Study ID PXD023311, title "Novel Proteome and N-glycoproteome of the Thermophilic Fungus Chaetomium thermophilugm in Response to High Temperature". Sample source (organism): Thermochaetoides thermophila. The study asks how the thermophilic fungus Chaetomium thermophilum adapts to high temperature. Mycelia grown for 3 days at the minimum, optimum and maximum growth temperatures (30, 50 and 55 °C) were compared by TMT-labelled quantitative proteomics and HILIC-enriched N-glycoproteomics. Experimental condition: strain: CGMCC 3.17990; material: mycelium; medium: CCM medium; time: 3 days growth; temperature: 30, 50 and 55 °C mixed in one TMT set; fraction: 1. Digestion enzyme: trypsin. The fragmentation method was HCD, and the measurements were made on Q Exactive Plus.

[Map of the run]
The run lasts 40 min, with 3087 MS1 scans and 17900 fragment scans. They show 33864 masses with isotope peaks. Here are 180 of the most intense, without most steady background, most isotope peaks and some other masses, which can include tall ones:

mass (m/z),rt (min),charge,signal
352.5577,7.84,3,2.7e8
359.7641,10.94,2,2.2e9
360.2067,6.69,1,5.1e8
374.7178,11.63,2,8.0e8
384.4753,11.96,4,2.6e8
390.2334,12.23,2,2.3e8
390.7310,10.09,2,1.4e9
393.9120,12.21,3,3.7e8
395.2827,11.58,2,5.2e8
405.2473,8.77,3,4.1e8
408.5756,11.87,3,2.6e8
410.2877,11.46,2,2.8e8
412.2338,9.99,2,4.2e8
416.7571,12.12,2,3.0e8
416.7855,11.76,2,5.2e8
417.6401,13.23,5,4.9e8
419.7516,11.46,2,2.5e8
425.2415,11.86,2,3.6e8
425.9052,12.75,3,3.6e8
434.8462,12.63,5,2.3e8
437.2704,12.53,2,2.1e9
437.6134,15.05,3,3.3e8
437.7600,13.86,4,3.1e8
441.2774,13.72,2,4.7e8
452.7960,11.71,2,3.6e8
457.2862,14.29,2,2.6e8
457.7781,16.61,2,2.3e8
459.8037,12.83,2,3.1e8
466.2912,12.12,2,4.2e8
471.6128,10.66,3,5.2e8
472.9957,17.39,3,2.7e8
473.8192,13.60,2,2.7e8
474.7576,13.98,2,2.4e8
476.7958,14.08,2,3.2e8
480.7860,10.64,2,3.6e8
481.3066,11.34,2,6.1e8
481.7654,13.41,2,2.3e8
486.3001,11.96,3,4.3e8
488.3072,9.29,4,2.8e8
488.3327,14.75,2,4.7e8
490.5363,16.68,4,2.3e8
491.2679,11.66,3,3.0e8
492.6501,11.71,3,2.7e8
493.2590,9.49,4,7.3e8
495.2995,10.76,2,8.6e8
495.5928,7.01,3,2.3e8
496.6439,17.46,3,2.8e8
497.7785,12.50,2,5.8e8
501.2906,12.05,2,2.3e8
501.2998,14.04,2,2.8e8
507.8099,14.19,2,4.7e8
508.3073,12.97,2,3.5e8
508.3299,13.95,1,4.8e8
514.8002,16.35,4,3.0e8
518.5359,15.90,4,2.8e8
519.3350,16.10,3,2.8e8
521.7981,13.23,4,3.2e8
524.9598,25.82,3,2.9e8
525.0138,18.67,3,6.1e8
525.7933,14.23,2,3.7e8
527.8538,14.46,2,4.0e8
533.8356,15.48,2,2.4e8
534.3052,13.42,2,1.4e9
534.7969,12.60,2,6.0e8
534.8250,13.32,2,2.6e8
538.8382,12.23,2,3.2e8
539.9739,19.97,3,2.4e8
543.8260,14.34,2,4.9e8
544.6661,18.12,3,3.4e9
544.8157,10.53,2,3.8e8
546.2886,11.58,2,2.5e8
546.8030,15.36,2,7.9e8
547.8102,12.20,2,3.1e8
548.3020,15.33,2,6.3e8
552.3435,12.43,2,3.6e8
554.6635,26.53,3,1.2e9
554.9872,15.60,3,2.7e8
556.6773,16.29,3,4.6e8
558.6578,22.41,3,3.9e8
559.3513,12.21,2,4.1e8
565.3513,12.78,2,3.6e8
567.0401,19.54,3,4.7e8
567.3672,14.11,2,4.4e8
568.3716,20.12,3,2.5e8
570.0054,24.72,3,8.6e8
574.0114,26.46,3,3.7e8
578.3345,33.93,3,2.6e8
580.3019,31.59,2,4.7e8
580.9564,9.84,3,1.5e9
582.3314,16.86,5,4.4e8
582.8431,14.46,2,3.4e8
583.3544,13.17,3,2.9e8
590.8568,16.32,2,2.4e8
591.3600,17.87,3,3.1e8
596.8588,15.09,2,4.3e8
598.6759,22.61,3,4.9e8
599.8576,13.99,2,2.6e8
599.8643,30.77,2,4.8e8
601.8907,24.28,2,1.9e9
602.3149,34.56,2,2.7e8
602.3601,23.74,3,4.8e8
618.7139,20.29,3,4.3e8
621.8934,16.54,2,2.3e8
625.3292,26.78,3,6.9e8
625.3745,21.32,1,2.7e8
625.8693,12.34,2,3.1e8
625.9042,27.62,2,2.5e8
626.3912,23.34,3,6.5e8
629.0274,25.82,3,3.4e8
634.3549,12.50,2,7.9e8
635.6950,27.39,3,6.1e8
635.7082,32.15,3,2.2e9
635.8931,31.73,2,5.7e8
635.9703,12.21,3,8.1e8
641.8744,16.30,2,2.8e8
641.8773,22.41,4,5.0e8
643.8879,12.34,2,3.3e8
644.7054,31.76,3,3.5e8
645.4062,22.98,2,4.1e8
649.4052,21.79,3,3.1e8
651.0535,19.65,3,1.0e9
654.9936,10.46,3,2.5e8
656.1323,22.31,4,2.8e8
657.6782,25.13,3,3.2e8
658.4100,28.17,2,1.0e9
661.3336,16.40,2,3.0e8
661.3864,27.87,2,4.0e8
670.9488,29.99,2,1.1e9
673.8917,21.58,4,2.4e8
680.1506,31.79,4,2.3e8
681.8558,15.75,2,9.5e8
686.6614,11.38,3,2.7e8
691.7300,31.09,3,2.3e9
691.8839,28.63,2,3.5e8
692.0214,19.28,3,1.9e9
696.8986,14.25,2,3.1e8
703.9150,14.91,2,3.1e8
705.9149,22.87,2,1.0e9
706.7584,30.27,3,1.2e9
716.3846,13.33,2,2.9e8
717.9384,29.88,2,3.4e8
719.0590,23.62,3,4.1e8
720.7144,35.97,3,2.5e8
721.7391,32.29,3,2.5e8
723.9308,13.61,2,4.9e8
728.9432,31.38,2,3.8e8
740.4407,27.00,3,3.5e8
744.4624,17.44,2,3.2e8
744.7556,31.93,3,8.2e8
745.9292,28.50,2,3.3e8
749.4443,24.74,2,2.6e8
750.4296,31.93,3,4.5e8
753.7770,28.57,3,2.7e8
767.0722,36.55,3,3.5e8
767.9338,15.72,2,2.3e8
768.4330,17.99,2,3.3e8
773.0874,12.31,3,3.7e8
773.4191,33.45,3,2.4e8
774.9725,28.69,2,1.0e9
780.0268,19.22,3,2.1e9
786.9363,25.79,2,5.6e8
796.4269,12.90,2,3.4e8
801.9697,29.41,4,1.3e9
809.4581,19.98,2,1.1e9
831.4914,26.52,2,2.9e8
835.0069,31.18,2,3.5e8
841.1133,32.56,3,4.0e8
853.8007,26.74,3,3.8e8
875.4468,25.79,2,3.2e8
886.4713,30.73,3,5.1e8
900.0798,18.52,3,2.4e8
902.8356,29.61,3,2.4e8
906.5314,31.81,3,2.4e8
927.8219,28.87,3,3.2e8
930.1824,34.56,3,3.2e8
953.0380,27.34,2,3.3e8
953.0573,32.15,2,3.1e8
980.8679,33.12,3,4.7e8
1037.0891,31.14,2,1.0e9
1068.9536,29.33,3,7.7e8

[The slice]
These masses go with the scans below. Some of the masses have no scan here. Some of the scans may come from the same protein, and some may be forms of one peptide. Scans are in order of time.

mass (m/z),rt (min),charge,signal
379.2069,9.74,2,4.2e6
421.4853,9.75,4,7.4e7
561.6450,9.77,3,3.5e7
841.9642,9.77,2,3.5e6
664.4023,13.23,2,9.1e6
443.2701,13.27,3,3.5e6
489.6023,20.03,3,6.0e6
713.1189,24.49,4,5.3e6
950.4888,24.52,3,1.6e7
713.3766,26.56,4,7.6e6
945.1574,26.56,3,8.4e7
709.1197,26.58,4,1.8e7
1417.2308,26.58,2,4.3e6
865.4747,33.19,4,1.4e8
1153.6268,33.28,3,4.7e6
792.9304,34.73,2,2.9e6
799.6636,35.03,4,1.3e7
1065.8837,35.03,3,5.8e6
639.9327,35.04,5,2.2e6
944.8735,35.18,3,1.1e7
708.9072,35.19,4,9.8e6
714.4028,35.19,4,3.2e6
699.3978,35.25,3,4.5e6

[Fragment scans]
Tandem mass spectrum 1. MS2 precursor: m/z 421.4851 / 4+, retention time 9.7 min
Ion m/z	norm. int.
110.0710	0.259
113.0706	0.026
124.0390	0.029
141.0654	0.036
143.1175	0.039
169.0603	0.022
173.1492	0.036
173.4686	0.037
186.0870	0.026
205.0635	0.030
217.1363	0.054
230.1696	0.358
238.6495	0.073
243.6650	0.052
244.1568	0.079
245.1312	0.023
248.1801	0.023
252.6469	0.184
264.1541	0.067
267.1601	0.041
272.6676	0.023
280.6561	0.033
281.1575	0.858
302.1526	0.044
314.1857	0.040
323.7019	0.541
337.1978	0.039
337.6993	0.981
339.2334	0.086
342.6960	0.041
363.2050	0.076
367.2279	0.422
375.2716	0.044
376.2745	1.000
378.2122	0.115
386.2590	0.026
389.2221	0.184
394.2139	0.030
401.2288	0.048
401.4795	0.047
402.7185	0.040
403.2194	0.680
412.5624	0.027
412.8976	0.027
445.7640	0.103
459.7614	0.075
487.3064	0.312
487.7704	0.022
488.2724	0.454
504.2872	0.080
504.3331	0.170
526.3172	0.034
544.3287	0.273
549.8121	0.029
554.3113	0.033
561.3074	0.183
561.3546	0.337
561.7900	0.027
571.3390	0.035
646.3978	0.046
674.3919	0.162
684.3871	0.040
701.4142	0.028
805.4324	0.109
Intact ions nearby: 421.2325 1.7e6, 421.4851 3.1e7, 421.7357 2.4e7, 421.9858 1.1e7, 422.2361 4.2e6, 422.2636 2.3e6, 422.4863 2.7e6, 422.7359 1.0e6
Fragment annotation:
y_1	376.2745
y_2	504.3331
y_3	561.3546
b_1	367.2279
b_2	504.2872
b_2^2+	252.6469
b_3	561.3074
b_3^2+	281.1575
b_4	674.3919
b_4^2+	337.6993
b_5	805.4324
b_5^2+	403.2194
b_6^2+	459.7614
b_7^2+	488.2724
b_8^2+	561.7900
y_2-NH3	487.3064
y_2-NH3^2+	244.1568
y_3-NH3	544.3287
y_3-NH3^2+	272.6676
y_5-CH4SO	701.4142
b_5-H2O^2+	394.2139
a_1	339.2334
a_4	646.3978
int GQ	186.0870
int GM[Oxidation]	205.0635
int IM-CO	217.1363
int IM	245.1312
int GIM	302.1526
imm. H	110.0710
intact tag	230.1696
Top hit: [TMT6plex]-HHGIMIGM[Oxidation]GQK[TMT6plex]
Est. probability: 99%
Other contenders: nothing close

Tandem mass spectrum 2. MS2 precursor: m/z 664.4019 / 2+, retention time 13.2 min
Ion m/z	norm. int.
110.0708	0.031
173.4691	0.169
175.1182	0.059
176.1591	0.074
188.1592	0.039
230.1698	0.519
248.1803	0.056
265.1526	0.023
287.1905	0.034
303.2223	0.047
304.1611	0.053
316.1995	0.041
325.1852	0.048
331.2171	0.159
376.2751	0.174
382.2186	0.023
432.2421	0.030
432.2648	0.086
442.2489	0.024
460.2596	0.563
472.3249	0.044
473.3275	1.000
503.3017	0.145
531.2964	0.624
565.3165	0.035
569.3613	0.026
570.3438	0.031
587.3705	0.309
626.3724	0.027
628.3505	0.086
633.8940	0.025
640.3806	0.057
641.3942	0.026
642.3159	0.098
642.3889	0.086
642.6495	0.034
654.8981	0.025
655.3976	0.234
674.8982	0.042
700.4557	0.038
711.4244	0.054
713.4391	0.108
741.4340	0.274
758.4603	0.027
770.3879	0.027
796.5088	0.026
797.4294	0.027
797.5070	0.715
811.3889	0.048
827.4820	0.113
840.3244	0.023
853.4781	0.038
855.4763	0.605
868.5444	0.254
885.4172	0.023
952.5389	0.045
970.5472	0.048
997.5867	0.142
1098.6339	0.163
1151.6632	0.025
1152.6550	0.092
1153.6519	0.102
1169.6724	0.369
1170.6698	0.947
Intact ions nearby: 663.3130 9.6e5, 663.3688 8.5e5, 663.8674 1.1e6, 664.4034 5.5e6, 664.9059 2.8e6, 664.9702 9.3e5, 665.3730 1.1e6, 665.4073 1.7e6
Fragment annotation:
y_1	376.2751
y_2	473.3275
y_3	587.3705
y_4	700.4557
y_5	797.5070
y_6	868.5444
y_7	997.5867
b_1	331.2171
b_2	460.2596
b_3	531.2964
b_4	628.3505
b_5	741.4340
b_6	855.4763
y_3-H2O	569.3613
y_3-NH3	570.3438
b_2-H2O	442.2489
a_1	303.2223
a_2	432.2648
a_3	503.3017
a_5	713.4391
a_6	827.4820
parent-H2O^2+	655.3976
int PIN	325.1852
intact tag	230.1698
Top hit: [TMT6plex]-TEAPINPK[TMT6plex]
Est. probability: 99%
Other contenders: nothing close

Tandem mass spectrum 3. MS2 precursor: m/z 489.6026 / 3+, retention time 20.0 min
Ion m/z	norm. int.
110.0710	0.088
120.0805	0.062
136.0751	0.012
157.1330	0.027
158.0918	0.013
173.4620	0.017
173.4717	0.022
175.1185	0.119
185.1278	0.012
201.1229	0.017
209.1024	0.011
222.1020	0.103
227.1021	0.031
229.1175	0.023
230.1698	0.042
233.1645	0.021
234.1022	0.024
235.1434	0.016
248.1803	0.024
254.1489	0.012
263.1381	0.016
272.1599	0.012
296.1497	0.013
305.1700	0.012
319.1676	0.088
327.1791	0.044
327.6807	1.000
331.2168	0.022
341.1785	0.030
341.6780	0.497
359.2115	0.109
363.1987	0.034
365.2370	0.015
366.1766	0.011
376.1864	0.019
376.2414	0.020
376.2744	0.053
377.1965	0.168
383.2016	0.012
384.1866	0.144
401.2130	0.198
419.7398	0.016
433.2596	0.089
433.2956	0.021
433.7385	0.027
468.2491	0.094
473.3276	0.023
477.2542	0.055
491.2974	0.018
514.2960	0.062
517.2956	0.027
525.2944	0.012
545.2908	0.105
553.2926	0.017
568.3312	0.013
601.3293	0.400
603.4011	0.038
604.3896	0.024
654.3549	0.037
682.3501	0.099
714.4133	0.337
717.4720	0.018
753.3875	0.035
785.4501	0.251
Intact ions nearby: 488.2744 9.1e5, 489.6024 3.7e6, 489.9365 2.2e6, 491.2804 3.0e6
Fragment annotation:
y_1	175.1185
y_3	401.2130
y_4	514.2960
y_5	601.3293
y_6	714.4133
y_7	785.4501
b_1	359.2115
b_2	545.2908
b_3	682.3501
b_3^2+	341.6780
b_4	753.3875
b_4^2+	377.1965
b_5^2+	433.7385
b_6^2+	477.2542
y_1-NH3	158.0918
y_3-H2O	383.2016
y_3-NH3	384.1866
b_6-H2O^2+	468.2491
a_1	331.2168
a_2	517.2956
a_3	654.3549
int AL-CO	157.1330
int AL	185.1278
int LS	201.1229
int HA	209.1024
int PE	227.1021
int ALS-H2O	254.1489
int ALS	272.1599
imm. H	110.0710
intact tag	230.1698
Top hit: [TMT6plex]-EWHALSIPER
Est. probability: 99%
Other contenders: nothing close

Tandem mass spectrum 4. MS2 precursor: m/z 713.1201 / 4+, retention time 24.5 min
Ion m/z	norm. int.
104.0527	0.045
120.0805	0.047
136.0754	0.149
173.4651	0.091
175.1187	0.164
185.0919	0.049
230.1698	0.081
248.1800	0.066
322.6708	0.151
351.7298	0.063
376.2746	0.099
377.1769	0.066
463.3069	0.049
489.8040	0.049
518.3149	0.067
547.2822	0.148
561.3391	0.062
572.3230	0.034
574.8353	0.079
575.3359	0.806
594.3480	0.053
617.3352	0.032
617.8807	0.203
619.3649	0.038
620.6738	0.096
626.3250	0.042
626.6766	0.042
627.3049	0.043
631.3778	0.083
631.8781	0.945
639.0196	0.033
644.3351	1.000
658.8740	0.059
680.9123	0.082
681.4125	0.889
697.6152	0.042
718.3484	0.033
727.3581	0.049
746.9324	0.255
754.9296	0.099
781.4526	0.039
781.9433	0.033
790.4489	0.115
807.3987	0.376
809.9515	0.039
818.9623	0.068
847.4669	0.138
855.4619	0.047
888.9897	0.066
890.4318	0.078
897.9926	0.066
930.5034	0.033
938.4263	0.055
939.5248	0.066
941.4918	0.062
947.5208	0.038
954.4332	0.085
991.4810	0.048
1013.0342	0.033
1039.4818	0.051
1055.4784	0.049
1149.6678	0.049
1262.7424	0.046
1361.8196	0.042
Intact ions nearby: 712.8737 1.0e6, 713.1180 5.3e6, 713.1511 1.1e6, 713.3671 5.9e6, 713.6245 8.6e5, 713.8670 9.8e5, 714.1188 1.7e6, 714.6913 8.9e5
Fragment annotation:
y_1	175.1187
y_3	377.1769
y_5	547.2822
y_6	644.3351
y_6^2+	322.6708
y_7	807.3987
y_8	954.4332
y_9	1055.4784
b_2^2+	351.7298
b_4^2+	489.8040
b_5^2+	518.3149
b_6	1149.6678
b_6^2+	575.3359
b_7	1262.7424
b_7^2+	631.8781
b_8	1361.8196
b_8^2+	681.4125
b_9^2+	746.9324
b_10^2+	790.4489
b_11^2+	818.9623
b_12^2+	847.4669
b_13^2+	897.9926
y_6-H2O	626.3250
y_6-NH3	627.3049
y_8-CH4SO	890.4318
y_9-CH4SO	991.4810
b_11-H2O^2+	809.9515
b_13-H2O^2+	888.9897
b_15-H2O^2+	1013.0342
imm. M	104.0527
imm. Y	136.0754
intact tag	230.1698
Top hit: [TMT6plex]-K[TMT6plex]DLYGNIVMSGGTTM[Oxidation]YPGLSDR
Est. probability: 99%
Other contenders: nothing close

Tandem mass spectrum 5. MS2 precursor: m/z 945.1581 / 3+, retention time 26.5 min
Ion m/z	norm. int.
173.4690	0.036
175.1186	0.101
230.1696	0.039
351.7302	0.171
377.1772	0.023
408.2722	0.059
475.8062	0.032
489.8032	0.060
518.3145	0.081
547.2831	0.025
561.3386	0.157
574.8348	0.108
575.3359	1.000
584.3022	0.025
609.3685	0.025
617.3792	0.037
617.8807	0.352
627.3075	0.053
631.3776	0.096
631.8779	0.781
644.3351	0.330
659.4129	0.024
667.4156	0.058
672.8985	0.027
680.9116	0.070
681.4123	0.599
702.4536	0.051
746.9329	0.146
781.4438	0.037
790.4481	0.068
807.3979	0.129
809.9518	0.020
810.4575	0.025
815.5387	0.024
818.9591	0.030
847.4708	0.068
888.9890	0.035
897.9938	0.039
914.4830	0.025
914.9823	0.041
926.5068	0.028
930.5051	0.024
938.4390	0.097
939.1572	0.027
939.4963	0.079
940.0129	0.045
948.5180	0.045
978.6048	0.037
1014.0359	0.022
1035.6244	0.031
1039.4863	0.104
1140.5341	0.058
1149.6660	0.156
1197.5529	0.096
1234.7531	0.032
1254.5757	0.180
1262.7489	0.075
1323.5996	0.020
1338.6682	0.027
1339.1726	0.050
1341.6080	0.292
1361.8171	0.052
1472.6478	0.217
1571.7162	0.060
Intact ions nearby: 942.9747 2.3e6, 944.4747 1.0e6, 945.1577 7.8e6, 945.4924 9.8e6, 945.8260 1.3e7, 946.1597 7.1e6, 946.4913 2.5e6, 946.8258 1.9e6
Compared with scan 4, this peptide measures about 16.00 Da lighter. The peaks in common include that scan's b_11^2+, b_12^2+, b_13^2+, y_1, y_3, y_5, y_6 and y_7. Moved by the same mass: that scan's y_8 to 938.4390, y_9 to 1039.4863.
Fragment annotation:
y_1	175.1186
y_3	377.1772
y_5	547.2831
y_6	644.3351
y_7	807.3979
y_8	938.4390
y_9	1039.4863
y_10	1140.5341
y_11	1197.5529
y_12	1254.5757
y_13	1341.6080
y_14	1472.6478
y_15	1571.7162
b_2	702.4536
b_2^2+	351.7302
b_3	815.5387
b_3^2+	408.2722
b_4	978.6048
b_4^2+	489.8032
b_5	1035.6244
b_5^2+	518.3145
b_6	1149.6660
b_6^2+	575.3359
b_7	1262.7489
b_7^2+	631.8779
b_8	1361.8171
b_8^2+	681.4123
b_9^2+	746.9329
b_10^2+	790.4481
b_11^2+	818.9591
b_12^2+	847.4708
b_13^2+	897.9938
b_14^2+	948.5180
b_15^2+	1014.0359
y_6-NH3	627.3075
y_13-H2O	1323.5996
b_8-NH3^2+	672.8985
b_10-H2O^2+	781.4438
b_11-H2O^2+	809.9518
b_13-H2O^2+	888.9890
a_7	1234.7531
parent-H2O^3+	939.1572
intact tag	230.1696
b_11-H2O^2+ isotope	810.4575
parent-H2O^3+ isotope	939.4963
Top hit: [TMT6plex]-K[TMT6plex]DLYGNIVMSGGTTMYPGLSDR
Est. probability: 99%
Other contenders: nothing close

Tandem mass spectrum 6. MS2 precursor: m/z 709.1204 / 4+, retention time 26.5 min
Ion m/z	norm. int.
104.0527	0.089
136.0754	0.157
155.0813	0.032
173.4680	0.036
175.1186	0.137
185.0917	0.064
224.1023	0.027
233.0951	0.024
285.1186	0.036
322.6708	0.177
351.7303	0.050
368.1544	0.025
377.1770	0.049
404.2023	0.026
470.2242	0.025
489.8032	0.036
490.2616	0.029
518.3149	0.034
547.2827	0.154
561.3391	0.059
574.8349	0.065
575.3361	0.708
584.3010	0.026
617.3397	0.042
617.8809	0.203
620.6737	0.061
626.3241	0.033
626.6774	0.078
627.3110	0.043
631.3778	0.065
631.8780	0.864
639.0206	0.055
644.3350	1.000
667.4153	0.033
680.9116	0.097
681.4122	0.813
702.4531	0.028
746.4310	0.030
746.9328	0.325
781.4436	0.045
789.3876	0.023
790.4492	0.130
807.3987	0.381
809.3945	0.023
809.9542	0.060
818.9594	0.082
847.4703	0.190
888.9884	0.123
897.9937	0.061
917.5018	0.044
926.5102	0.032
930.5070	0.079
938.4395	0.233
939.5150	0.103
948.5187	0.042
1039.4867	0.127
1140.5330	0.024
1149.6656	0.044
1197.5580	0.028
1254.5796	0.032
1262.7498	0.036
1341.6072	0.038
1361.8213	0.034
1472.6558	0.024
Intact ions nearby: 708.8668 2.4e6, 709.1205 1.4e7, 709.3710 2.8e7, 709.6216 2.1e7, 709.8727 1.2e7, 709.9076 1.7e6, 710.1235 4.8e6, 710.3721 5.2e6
The same neutral mass as scan 5, in a different charge state and at about the same time. Shared peaks include scan 5's y_7, y_8, y_9, y_10, y_11, y_12, y_13 and y_14.
Fragment annotation:
y_1	175.1186
y_3	377.1770
y_4	490.2616
y_5	547.2827
y_6	644.3350
y_6^2+	322.6708
y_7	807.3987
y_7^2+	404.2023
y_8	938.4395
y_9	1039.4867
y_10	1140.5330
y_11	1197.5580
y_12	1254.5796
y_13	1341.6072
y_14	1472.6558
b_2	702.4531
b_2^2+	351.7303
b_4^2+	489.8032
b_5^2+	518.3149
b_6	1149.6656
b_6^2+	575.3361
b_7	1262.7498
b_7^2+	631.8780
b_8	1361.8213
b_8^2+	681.4122
b_9^2+	746.9328
b_10^2+	790.4492
b_11^2+	818.9594
b_12^2+	847.4703
b_13^2+	897.9937
b_14^2+	948.5187
y_6-H2O	626.3241
y_6-NH3	627.3110
y_7-H2O	789.3876
b_10-H2O^2+	781.4436
b_11-H2O^2+	809.9542
b_13-H2O^2+	888.9884
b_14-H2O^2+	939.5150
int PG	155.0813
int TM	233.0951
int PGLSD	470.2242
imm. M	104.0527
imm. Y	136.0754
Top hit: [TMT6plex]-K[TMT6plex]DLYGNIVMSGGTTMYPGLSDR
Est. probability: 99%
Other contenders: nothing close

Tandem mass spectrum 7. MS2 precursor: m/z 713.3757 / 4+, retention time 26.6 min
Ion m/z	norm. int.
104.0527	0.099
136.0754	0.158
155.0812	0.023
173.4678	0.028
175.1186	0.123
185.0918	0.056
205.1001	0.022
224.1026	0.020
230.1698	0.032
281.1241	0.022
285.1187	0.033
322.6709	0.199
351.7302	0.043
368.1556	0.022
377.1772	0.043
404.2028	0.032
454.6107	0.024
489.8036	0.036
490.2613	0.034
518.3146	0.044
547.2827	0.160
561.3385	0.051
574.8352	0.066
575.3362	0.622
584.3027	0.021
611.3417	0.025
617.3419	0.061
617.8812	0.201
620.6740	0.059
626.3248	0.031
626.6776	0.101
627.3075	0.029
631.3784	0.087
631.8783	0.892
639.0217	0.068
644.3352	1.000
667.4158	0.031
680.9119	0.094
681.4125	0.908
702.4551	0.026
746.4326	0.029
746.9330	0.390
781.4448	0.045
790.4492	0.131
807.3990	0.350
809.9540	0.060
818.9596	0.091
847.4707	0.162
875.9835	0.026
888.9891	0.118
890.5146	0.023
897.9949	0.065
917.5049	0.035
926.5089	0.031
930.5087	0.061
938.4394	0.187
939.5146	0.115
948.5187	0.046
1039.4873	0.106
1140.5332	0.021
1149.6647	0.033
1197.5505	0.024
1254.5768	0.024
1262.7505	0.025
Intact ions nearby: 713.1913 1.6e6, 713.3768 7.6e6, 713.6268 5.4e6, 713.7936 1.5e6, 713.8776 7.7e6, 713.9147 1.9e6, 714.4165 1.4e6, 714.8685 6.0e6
Fragment annotation:
y_1	175.1186
y_3	377.1772
y_4	490.2613
y_5	547.2827
y_6	644.3352
y_6^2+	322.6709
y_7	807.3990
y_7^2+	404.2028
y_8	938.4394
y_9	1039.4873
y_10	1140.5332
y_11	1197.5505
y_12	1254.5768
b_2	702.4551
b_2^2+	351.7302
b_4^2+	489.8036
b_5^2+	518.3146
b_6	1149.6647
b_6^2+	575.3362
b_7	1262.7505
b_7^2+	631.8783
b_8^2+	681.4125
y_6-H2O	626.3248
y_6-NH3	627.3075
int PG	155.0812
imm. M	104.0527
imm. Y	136.0754
intact tag	230.1698
Top hit: [TMT6plex]-K[TMT6plex]DLYGNIVM[Oxidation]SGGTTMYPGLSDR as its M+1 isotope
Est. probability: 70%
Other contenders: [TMT6plex]-K[TMT6plex]DLYGNIVMSGGTTM[Oxidation]YPGLSDR as its M+1 isotope [20%]
The peaks do not settle the modification site.

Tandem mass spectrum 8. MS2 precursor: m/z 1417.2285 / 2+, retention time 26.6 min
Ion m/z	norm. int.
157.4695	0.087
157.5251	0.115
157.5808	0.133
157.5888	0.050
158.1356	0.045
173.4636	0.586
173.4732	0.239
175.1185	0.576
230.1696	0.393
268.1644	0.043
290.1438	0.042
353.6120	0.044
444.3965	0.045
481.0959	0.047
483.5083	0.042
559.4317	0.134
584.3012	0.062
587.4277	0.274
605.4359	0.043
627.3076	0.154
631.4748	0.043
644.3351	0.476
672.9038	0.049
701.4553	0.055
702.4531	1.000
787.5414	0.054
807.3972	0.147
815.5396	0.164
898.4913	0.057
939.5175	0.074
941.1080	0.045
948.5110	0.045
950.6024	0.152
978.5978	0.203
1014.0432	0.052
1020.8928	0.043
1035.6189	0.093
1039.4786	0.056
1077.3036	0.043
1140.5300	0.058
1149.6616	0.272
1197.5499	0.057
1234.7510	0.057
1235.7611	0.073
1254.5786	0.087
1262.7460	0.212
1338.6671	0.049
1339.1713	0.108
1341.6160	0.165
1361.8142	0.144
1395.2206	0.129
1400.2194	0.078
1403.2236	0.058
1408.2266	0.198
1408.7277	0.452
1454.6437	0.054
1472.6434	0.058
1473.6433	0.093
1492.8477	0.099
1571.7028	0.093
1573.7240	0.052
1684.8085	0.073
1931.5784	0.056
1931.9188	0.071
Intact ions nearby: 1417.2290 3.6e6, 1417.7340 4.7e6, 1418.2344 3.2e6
Same neutral mass as scan 5, in a different charge state and at about the same time. Shared peaks include that scan's y_7, y_9, y_10, y_11, y_12, y_13, y_14 and y_15.
Fragment annotation:
y_1	175.1185
y_2	290.1438
y_6	644.3351
y_7	807.3972
y_9	1039.4786
y_10	1140.5300
y_11	1197.5499
y_12	1254.5786
y_13	1341.6160
y_14	1472.6434
y_15	1571.7028
y_16	1684.8085
b_1	587.4277
b_2	702.4531
b_3	815.5396
b_4	978.5978
b_5	1035.6189
b_6	1149.6616
b_7	1262.7460
b_8	1361.8142
b_9	1492.8477
b_14^2+	948.5110
b_15^2+	1014.0432
y_6-NH3	627.3076
y_14-H2O	1454.6437
b_14-H2O^2+	939.5175
a_1	559.4317
a_3	787.5414
a_4	950.6024
a_7	1234.7510
parent-H2O^2+	1408.2266
parent-NH3^2+	1408.7277
int PGL	268.1644
intact tag	230.1696
a_7 isotope	1235.7611
y_14 isotope	1473.6433
Top hit: [TMT6plex]-K[TMT6plex]DLYGNIVMSGGTTMYPGLSDR
Est. probability: 99%
Other contenders: nothing close

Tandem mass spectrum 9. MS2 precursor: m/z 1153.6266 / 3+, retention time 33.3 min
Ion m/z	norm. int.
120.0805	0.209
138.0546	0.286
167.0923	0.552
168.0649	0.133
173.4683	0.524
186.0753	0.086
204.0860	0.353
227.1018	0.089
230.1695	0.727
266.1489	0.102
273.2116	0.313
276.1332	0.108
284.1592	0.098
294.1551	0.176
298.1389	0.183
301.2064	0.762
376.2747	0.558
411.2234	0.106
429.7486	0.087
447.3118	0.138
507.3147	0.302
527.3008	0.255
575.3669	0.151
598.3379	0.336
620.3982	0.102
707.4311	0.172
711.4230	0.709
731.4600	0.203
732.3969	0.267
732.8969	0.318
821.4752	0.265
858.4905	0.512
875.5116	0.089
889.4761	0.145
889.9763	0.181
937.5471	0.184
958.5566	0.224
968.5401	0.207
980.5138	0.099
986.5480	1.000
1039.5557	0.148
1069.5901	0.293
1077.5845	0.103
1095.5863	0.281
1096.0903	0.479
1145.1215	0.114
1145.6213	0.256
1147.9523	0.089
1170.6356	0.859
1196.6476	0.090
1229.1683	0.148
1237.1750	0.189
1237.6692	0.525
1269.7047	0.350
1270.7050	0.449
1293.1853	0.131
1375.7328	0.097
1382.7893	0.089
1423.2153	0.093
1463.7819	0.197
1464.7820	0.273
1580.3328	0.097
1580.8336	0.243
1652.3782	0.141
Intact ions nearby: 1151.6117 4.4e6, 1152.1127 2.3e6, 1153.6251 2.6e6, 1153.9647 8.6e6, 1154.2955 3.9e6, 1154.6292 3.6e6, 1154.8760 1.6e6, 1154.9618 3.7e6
Fragment annotation:
y_1	376.2747
y_2	507.3147
y_3	620.3982
y_4	707.4311
y_5	821.4752
y_6	968.5401
y_7	1069.5901
y_10	1463.7819
y_10^2+	732.3969
y_14^2+	889.4761
y_21^2+	1237.1750
b_1	301.2064
b_3	527.3008
b_4	598.3379
b_5	711.4230
b_6	858.4905
b_7	986.5480
b_9	1170.6356
b_10	1269.7047
b_11	1382.7893
b_19^2+	1095.5863
b_20^2+	1145.1215
a_1	273.2116
a_7	958.5566
parent-NH3^3+	1147.9523
int PE	227.1018
int PSV-H2O	266.1489
int FQ	276.1332
int PSV	284.1592
int H[Carbamidomethyl]V	294.1551
int PEA	298.1389
int PEAL	411.2234
imm. F	120.0805
intact tag	230.1695
y_10^2+ isotope	732.8969
y_14^2+ isotope	889.9763
b_19^2+ isotope	1096.0903
b_20^2+ isotope	1145.6213
y_21^2+ isotope	1237.6692
b_10 isotope	1270.7050
y_10 isotope	1464.7820
Top hit: [TMT6plex]-APEALFQPSVLGLESGGIH[Carbamidomethyl]VTTFNSIMK[TMT6plex]
Est. probability: 75%
Other contenders: something unlisted [25%]

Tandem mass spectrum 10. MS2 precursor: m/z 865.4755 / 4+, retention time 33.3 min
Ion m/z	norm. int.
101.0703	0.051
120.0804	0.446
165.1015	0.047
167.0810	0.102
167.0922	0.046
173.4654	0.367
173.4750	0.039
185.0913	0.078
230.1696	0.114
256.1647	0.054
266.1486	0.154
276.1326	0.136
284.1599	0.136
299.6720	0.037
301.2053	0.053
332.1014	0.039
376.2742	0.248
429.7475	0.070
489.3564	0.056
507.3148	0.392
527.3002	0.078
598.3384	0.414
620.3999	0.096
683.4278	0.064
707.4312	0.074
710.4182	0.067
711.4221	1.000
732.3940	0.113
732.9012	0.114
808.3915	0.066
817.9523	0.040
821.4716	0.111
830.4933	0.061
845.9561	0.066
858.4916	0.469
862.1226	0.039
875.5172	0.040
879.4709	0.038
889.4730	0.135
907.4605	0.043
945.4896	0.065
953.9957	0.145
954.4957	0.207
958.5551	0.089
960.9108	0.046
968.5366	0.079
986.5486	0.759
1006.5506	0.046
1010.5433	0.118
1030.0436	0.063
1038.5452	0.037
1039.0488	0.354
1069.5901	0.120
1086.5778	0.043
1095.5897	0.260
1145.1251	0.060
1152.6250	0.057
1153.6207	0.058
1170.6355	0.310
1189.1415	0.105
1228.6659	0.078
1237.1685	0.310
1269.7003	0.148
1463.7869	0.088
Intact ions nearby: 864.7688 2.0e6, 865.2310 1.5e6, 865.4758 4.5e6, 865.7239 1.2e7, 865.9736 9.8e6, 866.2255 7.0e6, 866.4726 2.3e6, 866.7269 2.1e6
Fragment annotation:
y_1	376.2742
y_2	507.3148
y_3	620.3999
y_4	707.4312
y_5	821.4716
y_6	968.5366
y_7	1069.5901
y_10	1463.7869
y_10^2+	732.3940
y_13^2+	845.9561
y_14^2+	889.4730
y_15^2+	953.9957
y_16^2+	1010.5433
y_17^2+	1039.0488
y_21^2+	1237.1685
b_1	301.2053
b_3	527.3002
b_4	598.3384
b_5	711.4221
b_6	858.4916
b_7	986.5486
b_9	1170.6355
b_10	1269.7003
b_19^2+	1095.5897
b_20^2+	1145.1251
y_15-NH3^2+	945.4896
y_17-H2O^2+	1030.0436
y_21-NH3^2+	1228.6659
b_9-H2O	1152.6250
b_19-H2O^2+	1086.5778
a_5	683.4278
a_6	830.4933
a_7	958.5551
parent^3+	1153.6207
int PS-H2O	167.0810
int PS	185.0913
int PSV-H2O	266.1486
int FQ	276.1326
int PSV	284.1599
imm. Q	101.0703
imm. F	120.0804
intact tag	230.1696
y_10^2+ isotope	732.9012
y_15^2+ isotope	954.4957
Top hit: [TMT6plex]-APEALFQPSVLGLESGGIH[Carbamidomethyl]VTTFNSIMK[TMT6plex]
Est. probability: 70%
Other contenders: something unlisted [30%]

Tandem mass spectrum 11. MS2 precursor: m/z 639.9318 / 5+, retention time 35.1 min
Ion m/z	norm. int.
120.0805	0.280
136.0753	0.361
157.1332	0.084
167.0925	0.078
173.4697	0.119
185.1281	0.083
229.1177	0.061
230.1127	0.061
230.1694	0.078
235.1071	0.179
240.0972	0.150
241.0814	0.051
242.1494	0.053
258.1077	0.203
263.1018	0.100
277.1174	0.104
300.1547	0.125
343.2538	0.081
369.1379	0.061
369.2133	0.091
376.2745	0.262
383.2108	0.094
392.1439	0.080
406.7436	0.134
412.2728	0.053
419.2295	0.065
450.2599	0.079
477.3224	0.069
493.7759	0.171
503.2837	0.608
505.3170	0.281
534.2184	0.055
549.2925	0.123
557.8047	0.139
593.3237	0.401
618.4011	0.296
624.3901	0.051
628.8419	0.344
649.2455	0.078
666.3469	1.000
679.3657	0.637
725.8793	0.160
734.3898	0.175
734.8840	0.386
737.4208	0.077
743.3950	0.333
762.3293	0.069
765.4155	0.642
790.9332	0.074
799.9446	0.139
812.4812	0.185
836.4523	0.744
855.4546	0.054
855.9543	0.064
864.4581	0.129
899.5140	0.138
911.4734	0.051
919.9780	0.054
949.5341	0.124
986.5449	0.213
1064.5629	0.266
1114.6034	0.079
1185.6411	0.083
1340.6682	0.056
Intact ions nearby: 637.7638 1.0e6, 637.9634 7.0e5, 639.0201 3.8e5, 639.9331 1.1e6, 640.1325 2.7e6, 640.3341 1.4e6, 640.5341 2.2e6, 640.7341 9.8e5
Fragment annotation:
y_1	376.2745
y_2	505.3170
y_3	618.4011
y_4	812.4812
y_4^2+	406.7436
y_5	899.5140
y_5^2+	450.2599
y_6	986.5449
y_6^2+	493.7759
y_7	1114.6034
y_7^2+	557.8047
y_8	1185.6411
y_8^2+	593.3237
y_9^2+	628.8419
y_10^2+	679.3657
y_11^2+	743.3950
y_12^2+	799.9446
y_13^2+	864.4581
b_1	343.2538
b_2	503.2837
b_3	666.3469
b_4	765.4155
b_5	836.4523
b_6	949.5341
b_7	1064.5629
b_9	1340.6682
y_7-NH3^2+	549.2925
y_11-H2O^2+	734.3898
y_11-NH3^2+	734.8840
y_12-H2O^2+	790.9332
y_13-H2O^2+	855.4546
y_14-NH3^2+	919.9780
a_4	737.4208
int AL-CO	157.1332
int AL	185.1281
int LD	229.1177
int QT	230.1127
int DF-CO	235.1071
int EQ-H2O	240.0972
int IQ	242.1494
int EQ	258.1077
int DF	263.1018
int FE	277.1174
int ALD	300.1547
int DFE	392.1439
int FEQE	534.2184
imm. F	120.0805
imm. Y	136.0753
intact tag	230.1694
y_13-H2O^2+ isotope	855.9543
Top hit: [TMT6plex]-LC[Carbamidomethyl]YVALDFEQEIQTAAQSSH[Carbamidomethyl]LEK[TMT6plex]
Est. probability: 90%
Other contenders: nothing close

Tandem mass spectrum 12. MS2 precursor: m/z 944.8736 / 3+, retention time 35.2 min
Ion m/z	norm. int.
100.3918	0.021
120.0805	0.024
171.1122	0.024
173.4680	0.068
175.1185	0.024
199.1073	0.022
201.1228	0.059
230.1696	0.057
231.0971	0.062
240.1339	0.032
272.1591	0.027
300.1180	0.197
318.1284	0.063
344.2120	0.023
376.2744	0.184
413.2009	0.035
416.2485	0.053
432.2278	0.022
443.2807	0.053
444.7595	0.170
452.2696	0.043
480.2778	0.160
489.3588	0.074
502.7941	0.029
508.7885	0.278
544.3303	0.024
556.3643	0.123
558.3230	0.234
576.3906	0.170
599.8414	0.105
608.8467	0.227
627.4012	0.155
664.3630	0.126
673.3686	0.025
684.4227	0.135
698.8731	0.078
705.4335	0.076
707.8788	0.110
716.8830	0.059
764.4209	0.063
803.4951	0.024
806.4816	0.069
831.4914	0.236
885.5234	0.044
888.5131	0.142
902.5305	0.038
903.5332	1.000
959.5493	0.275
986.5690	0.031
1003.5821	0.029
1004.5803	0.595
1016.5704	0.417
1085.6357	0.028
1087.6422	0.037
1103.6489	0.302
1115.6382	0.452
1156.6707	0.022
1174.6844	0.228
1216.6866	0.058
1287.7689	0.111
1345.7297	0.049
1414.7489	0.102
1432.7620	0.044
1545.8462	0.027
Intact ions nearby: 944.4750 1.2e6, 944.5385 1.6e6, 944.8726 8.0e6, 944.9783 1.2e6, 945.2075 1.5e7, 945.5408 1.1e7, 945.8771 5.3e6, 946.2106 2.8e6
Fragment annotation:
y_1	376.2744
y_2	489.3588
y_3	576.3906
y_4	705.4335
y_5	806.4816
y_6	903.5332
y_6^2+	452.2696
y_7	1004.5803
y_7^2+	502.7941
y_8	1103.6489
y_9	1174.6844
y_10	1287.7689
b_1	344.2120
b_2	443.2807
b_3	556.3643
b_4	627.4012
b_5	684.4227
b_6	831.4914
b_7	888.5131
b_8	959.5493
b_9	1016.5704
b_10	1115.6382
b_11	1216.6866
b_12	1345.7297
b_13	1432.7620
b_14	1545.8462
y_6-H2O	885.5234
y_7-H2O	986.5690
y_8-H2O	1085.6357
y_9-H2O	1156.6707
b_13-H2O	1414.7489
a_6	803.4951
a_10	1087.6422
int AV	171.1122
int TP	199.1073
int VT	201.1228
int TE	231.0971
int AVT	272.1591
int TES-H2O	300.1180
int TES	318.1284
imm. F	120.0805
intact tag	230.1696
Top hit: [TMT6plex]-NVLAGFGAGVTESLLAVTPTESIK[TMT6plex]
Est. probability: 99%
Other contenders: nothing close

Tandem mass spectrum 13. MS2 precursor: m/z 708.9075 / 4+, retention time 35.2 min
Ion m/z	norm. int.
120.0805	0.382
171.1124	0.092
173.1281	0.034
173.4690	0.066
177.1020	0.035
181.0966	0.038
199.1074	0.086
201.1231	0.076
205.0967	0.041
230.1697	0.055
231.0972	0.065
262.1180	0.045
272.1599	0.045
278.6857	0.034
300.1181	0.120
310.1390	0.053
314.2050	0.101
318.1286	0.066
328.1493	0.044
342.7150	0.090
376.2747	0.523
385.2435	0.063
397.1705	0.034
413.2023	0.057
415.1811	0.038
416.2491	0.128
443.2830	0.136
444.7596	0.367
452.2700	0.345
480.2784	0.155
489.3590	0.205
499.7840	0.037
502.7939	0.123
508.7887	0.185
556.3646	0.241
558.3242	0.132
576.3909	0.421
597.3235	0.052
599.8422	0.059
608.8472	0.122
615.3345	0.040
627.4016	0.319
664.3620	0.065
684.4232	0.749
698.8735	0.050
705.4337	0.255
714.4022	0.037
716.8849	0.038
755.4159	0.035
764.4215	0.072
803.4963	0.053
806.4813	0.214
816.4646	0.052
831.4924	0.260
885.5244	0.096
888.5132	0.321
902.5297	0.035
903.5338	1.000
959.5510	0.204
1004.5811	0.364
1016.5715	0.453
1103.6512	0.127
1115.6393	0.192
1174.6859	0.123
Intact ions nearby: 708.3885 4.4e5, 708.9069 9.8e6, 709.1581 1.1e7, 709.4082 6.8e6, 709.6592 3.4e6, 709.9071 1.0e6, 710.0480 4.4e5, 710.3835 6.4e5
Same neutral mass as scan 12, at another charge and at about the same time. The peaks in common include scan 12's y_4, y_5, y_6, y_6^2+, y_7, y_7^2+, y_8 and y_9.
Fragment annotation:
y_1	376.2747
y_2	489.3590
y_3	576.3909
y_4	705.4337
y_5	806.4813
y_6	903.5338
y_6^2+	452.2700
y_7	1004.5811
y_7^2+	502.7939
y_8	1103.6512
y_9	1174.6859
b_2	443.2830
b_3	556.3646
b_4	627.4016
b_5	684.4232
b_6	831.4924
b_7	888.5132
b_8	959.5510
b_9	1016.5715
b_10	1115.6393
y_6-H2O	885.5244
a_6	803.4963
int AV	171.1124
int VT-CO	173.1281
int GF-CO	177.1020
int TP-H2O	181.0966
int TP	199.1074
int VT	201.1231
int GF	205.0967
int TE	231.0972
int GFG	262.1180
int AVT	272.1599
int TES-H2O	300.1181
int PTE-H2O	310.1390
int SLL	314.2050
int TES	318.1286
int PTE	328.1493
int SLLA	385.2435
int PTES	415.1811
imm. F	120.0805
intact tag	230.1697
Top hit: [TMT6plex]-NVLAGFGAGVTESLLAVTPTESIK[TMT6plex]
Est. probability: 99%
Other contenders: nothing close

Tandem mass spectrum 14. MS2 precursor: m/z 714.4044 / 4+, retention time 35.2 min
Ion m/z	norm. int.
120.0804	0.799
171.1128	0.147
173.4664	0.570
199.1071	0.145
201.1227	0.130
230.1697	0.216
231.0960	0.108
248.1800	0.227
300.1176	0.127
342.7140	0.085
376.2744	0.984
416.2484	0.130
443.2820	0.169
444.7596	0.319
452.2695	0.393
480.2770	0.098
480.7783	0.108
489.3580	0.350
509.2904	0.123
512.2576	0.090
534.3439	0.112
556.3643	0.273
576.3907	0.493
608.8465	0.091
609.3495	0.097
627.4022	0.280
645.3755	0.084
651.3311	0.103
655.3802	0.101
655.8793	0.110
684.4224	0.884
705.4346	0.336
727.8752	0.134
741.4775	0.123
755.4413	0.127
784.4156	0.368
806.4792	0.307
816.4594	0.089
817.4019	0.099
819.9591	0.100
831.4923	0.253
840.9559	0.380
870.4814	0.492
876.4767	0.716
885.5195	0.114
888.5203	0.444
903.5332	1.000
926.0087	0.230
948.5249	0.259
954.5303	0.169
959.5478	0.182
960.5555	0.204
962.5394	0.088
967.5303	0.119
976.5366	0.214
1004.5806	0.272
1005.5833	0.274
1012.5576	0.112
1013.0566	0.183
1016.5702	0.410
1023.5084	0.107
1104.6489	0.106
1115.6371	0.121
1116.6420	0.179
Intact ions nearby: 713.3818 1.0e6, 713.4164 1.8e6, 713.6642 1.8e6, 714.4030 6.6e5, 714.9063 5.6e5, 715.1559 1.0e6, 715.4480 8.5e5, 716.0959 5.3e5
Fragment annotation: no ion series assigned
Top hit: no reliable match

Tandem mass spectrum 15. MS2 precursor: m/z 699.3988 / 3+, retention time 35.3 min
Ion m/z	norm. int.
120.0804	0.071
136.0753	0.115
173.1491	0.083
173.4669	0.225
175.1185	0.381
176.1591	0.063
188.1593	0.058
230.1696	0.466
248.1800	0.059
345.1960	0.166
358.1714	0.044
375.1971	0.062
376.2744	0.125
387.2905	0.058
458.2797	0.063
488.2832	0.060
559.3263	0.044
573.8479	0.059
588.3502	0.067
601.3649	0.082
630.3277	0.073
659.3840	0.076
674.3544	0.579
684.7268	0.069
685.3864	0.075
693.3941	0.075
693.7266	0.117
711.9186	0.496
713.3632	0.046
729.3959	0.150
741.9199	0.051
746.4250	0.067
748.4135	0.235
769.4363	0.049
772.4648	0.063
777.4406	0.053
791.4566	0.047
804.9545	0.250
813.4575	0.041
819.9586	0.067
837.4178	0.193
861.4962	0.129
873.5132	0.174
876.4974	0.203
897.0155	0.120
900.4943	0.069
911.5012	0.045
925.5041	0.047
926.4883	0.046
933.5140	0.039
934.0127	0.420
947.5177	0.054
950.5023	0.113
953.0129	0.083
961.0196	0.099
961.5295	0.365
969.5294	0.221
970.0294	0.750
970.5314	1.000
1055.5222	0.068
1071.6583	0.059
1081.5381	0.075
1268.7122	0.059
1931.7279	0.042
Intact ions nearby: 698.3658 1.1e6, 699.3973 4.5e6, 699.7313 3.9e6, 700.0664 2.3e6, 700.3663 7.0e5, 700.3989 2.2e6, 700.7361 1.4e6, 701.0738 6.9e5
Fragment annotation:
y_1	175.1185
y_3	375.1971
y_4	488.2832
y_5	601.3649
y_7^2+	573.8479
y_9^2+	711.9186
y_10^2+	769.4363
y_11^2+	819.9586
y_12^2+	876.4974
b_1	345.1960
b_2	458.2797
b_3	559.3263
b_4	674.3544
b_5	837.4178
b_6	950.5023
b_8^2+	748.4135
b_9^2+	804.9545
b_10^2+	861.4962
b_11^2+	897.0155
b_12^2+	961.5295
y_3-NH3	358.1714
parent-H2O^3+	693.3941
parent-NH3^3+	693.7266
imm. Y	136.0753
intact tag	230.1696
Top hit: [TMT6plex]-DLTDYLM[Carbamidomethyl]K[TMT6plex]ILAER
Est. probability: 90%
Other contenders: nothing close

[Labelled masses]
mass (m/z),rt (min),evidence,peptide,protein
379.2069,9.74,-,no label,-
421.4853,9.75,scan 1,[TMT6plex]-HHGIMIGM[Oxidation]GQK[TMT6plex],Actin (G0SE15)
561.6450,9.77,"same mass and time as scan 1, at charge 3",[TMT6plex]-HHGIMIGM[Oxidation]GQK[TMT6plex],Actin (G0SE15)
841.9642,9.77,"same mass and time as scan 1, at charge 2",[TMT6plex]-HHGIMIGM[Oxidation]GQK[TMT6plex],Actin (G0SE15)
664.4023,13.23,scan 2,[TMT6plex]-TEAPINPK[TMT6plex],Actin (G0SE15)
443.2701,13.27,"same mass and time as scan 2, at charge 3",[TMT6plex]-TEAPINPK[TMT6plex],Actin (G0SE15)
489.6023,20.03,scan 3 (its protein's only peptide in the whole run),[TMT6plex]-EWHALSIPER,Tyrosinase copper-binding domain-containing protein (G0S9S6) (rests on one peptide)
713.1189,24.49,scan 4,[TMT6plex]-K[TMT6plex]DLYGNIVMSGGTTM[Oxidation]YPGLSDR,Actin (G0SE15)
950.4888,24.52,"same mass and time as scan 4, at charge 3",[TMT6plex]-K[TMT6plex]DLYGNIVMSGGTTM[Oxidation]YPGLSDR,Actin (G0SE15)
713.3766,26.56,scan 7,[TMT6plex]-K[TMT6plex]DLYGNIVM[Oxidation]SGGTTMYPGLSDR as its M+1 isotope (site uncertain),Actin (G0SE15)
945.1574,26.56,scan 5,[TMT6plex]-K[TMT6plex]DLYGNIVMSGGTTMYPGLSDR,Actin (G0SE15)
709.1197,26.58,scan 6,[TMT6plex]-K[TMT6plex]DLYGNIVMSGGTTMYPGLSDR,Actin (G0SE15)
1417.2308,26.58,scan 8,[TMT6plex]-K[TMT6plex]DLYGNIVMSGGTTMYPGLSDR,Actin (G0SE15)
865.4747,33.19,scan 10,[TMT6plex]-APEALFQPSVLGLESGGIH[Carbamidomethyl]VTTFNSIMK[TMT6plex] (uncertain),"Actin (G0SE15), if the peptide is right"
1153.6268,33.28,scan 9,[TMT6plex]-APEALFQPSVLGLESGGIH[Carbamidomethyl]VTTFNSIMK[TMT6plex] (uncertain),"Actin (G0SE15), if the peptide is right"
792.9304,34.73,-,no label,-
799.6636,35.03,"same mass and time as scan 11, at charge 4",[TMT6plex]-LC[Carbamidomethyl]YVALDFEQEIQTAAQSSH[Carbamidomethyl]LEK[TMT6plex],Actin (G0SE15)
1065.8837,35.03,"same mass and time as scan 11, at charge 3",[TMT6plex]-LC[Carbamidomethyl]YVALDFEQEIQTAAQSSH[Carbamidomethyl]LEK[TMT6plex],Actin (G0SE15)
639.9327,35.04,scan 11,[TMT6plex]-LC[Carbamidomethyl]YVALDFEQEIQTAAQSSH[Carbamidomethyl]LEK[TMT6plex],Actin (G0SE15)
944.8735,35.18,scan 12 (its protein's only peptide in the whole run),[TMT6plex]-NVLAGFGAGVTESLLAVTPTESIK[TMT6plex],Putative transport protein (G0SBB7) (rests on one peptide)
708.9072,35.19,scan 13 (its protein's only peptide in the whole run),[TMT6plex]-NVLAGFGAGVTESLLAVTPTESIK[TMT6plex],Putative transport protein (G0SBB7) (rests on one peptide)
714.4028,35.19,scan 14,no label,-
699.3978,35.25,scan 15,[TMT6plex]-DLTDYLM[Carbamidomethyl]K[TMT6plex]ILAER,Actin (G0SE15)

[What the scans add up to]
- Scans 1, 2, 4, 5, 6, 7, 8, 11 and 15: 5 peptides of Actin (CTHT_0062070, G0SE15, Chaetomium thermophilum). These scans cover residues 40-50, 106-113, 184-196, 216-238 and 291-312 of its 375 residues. Scans 9 and 10 may belong here too.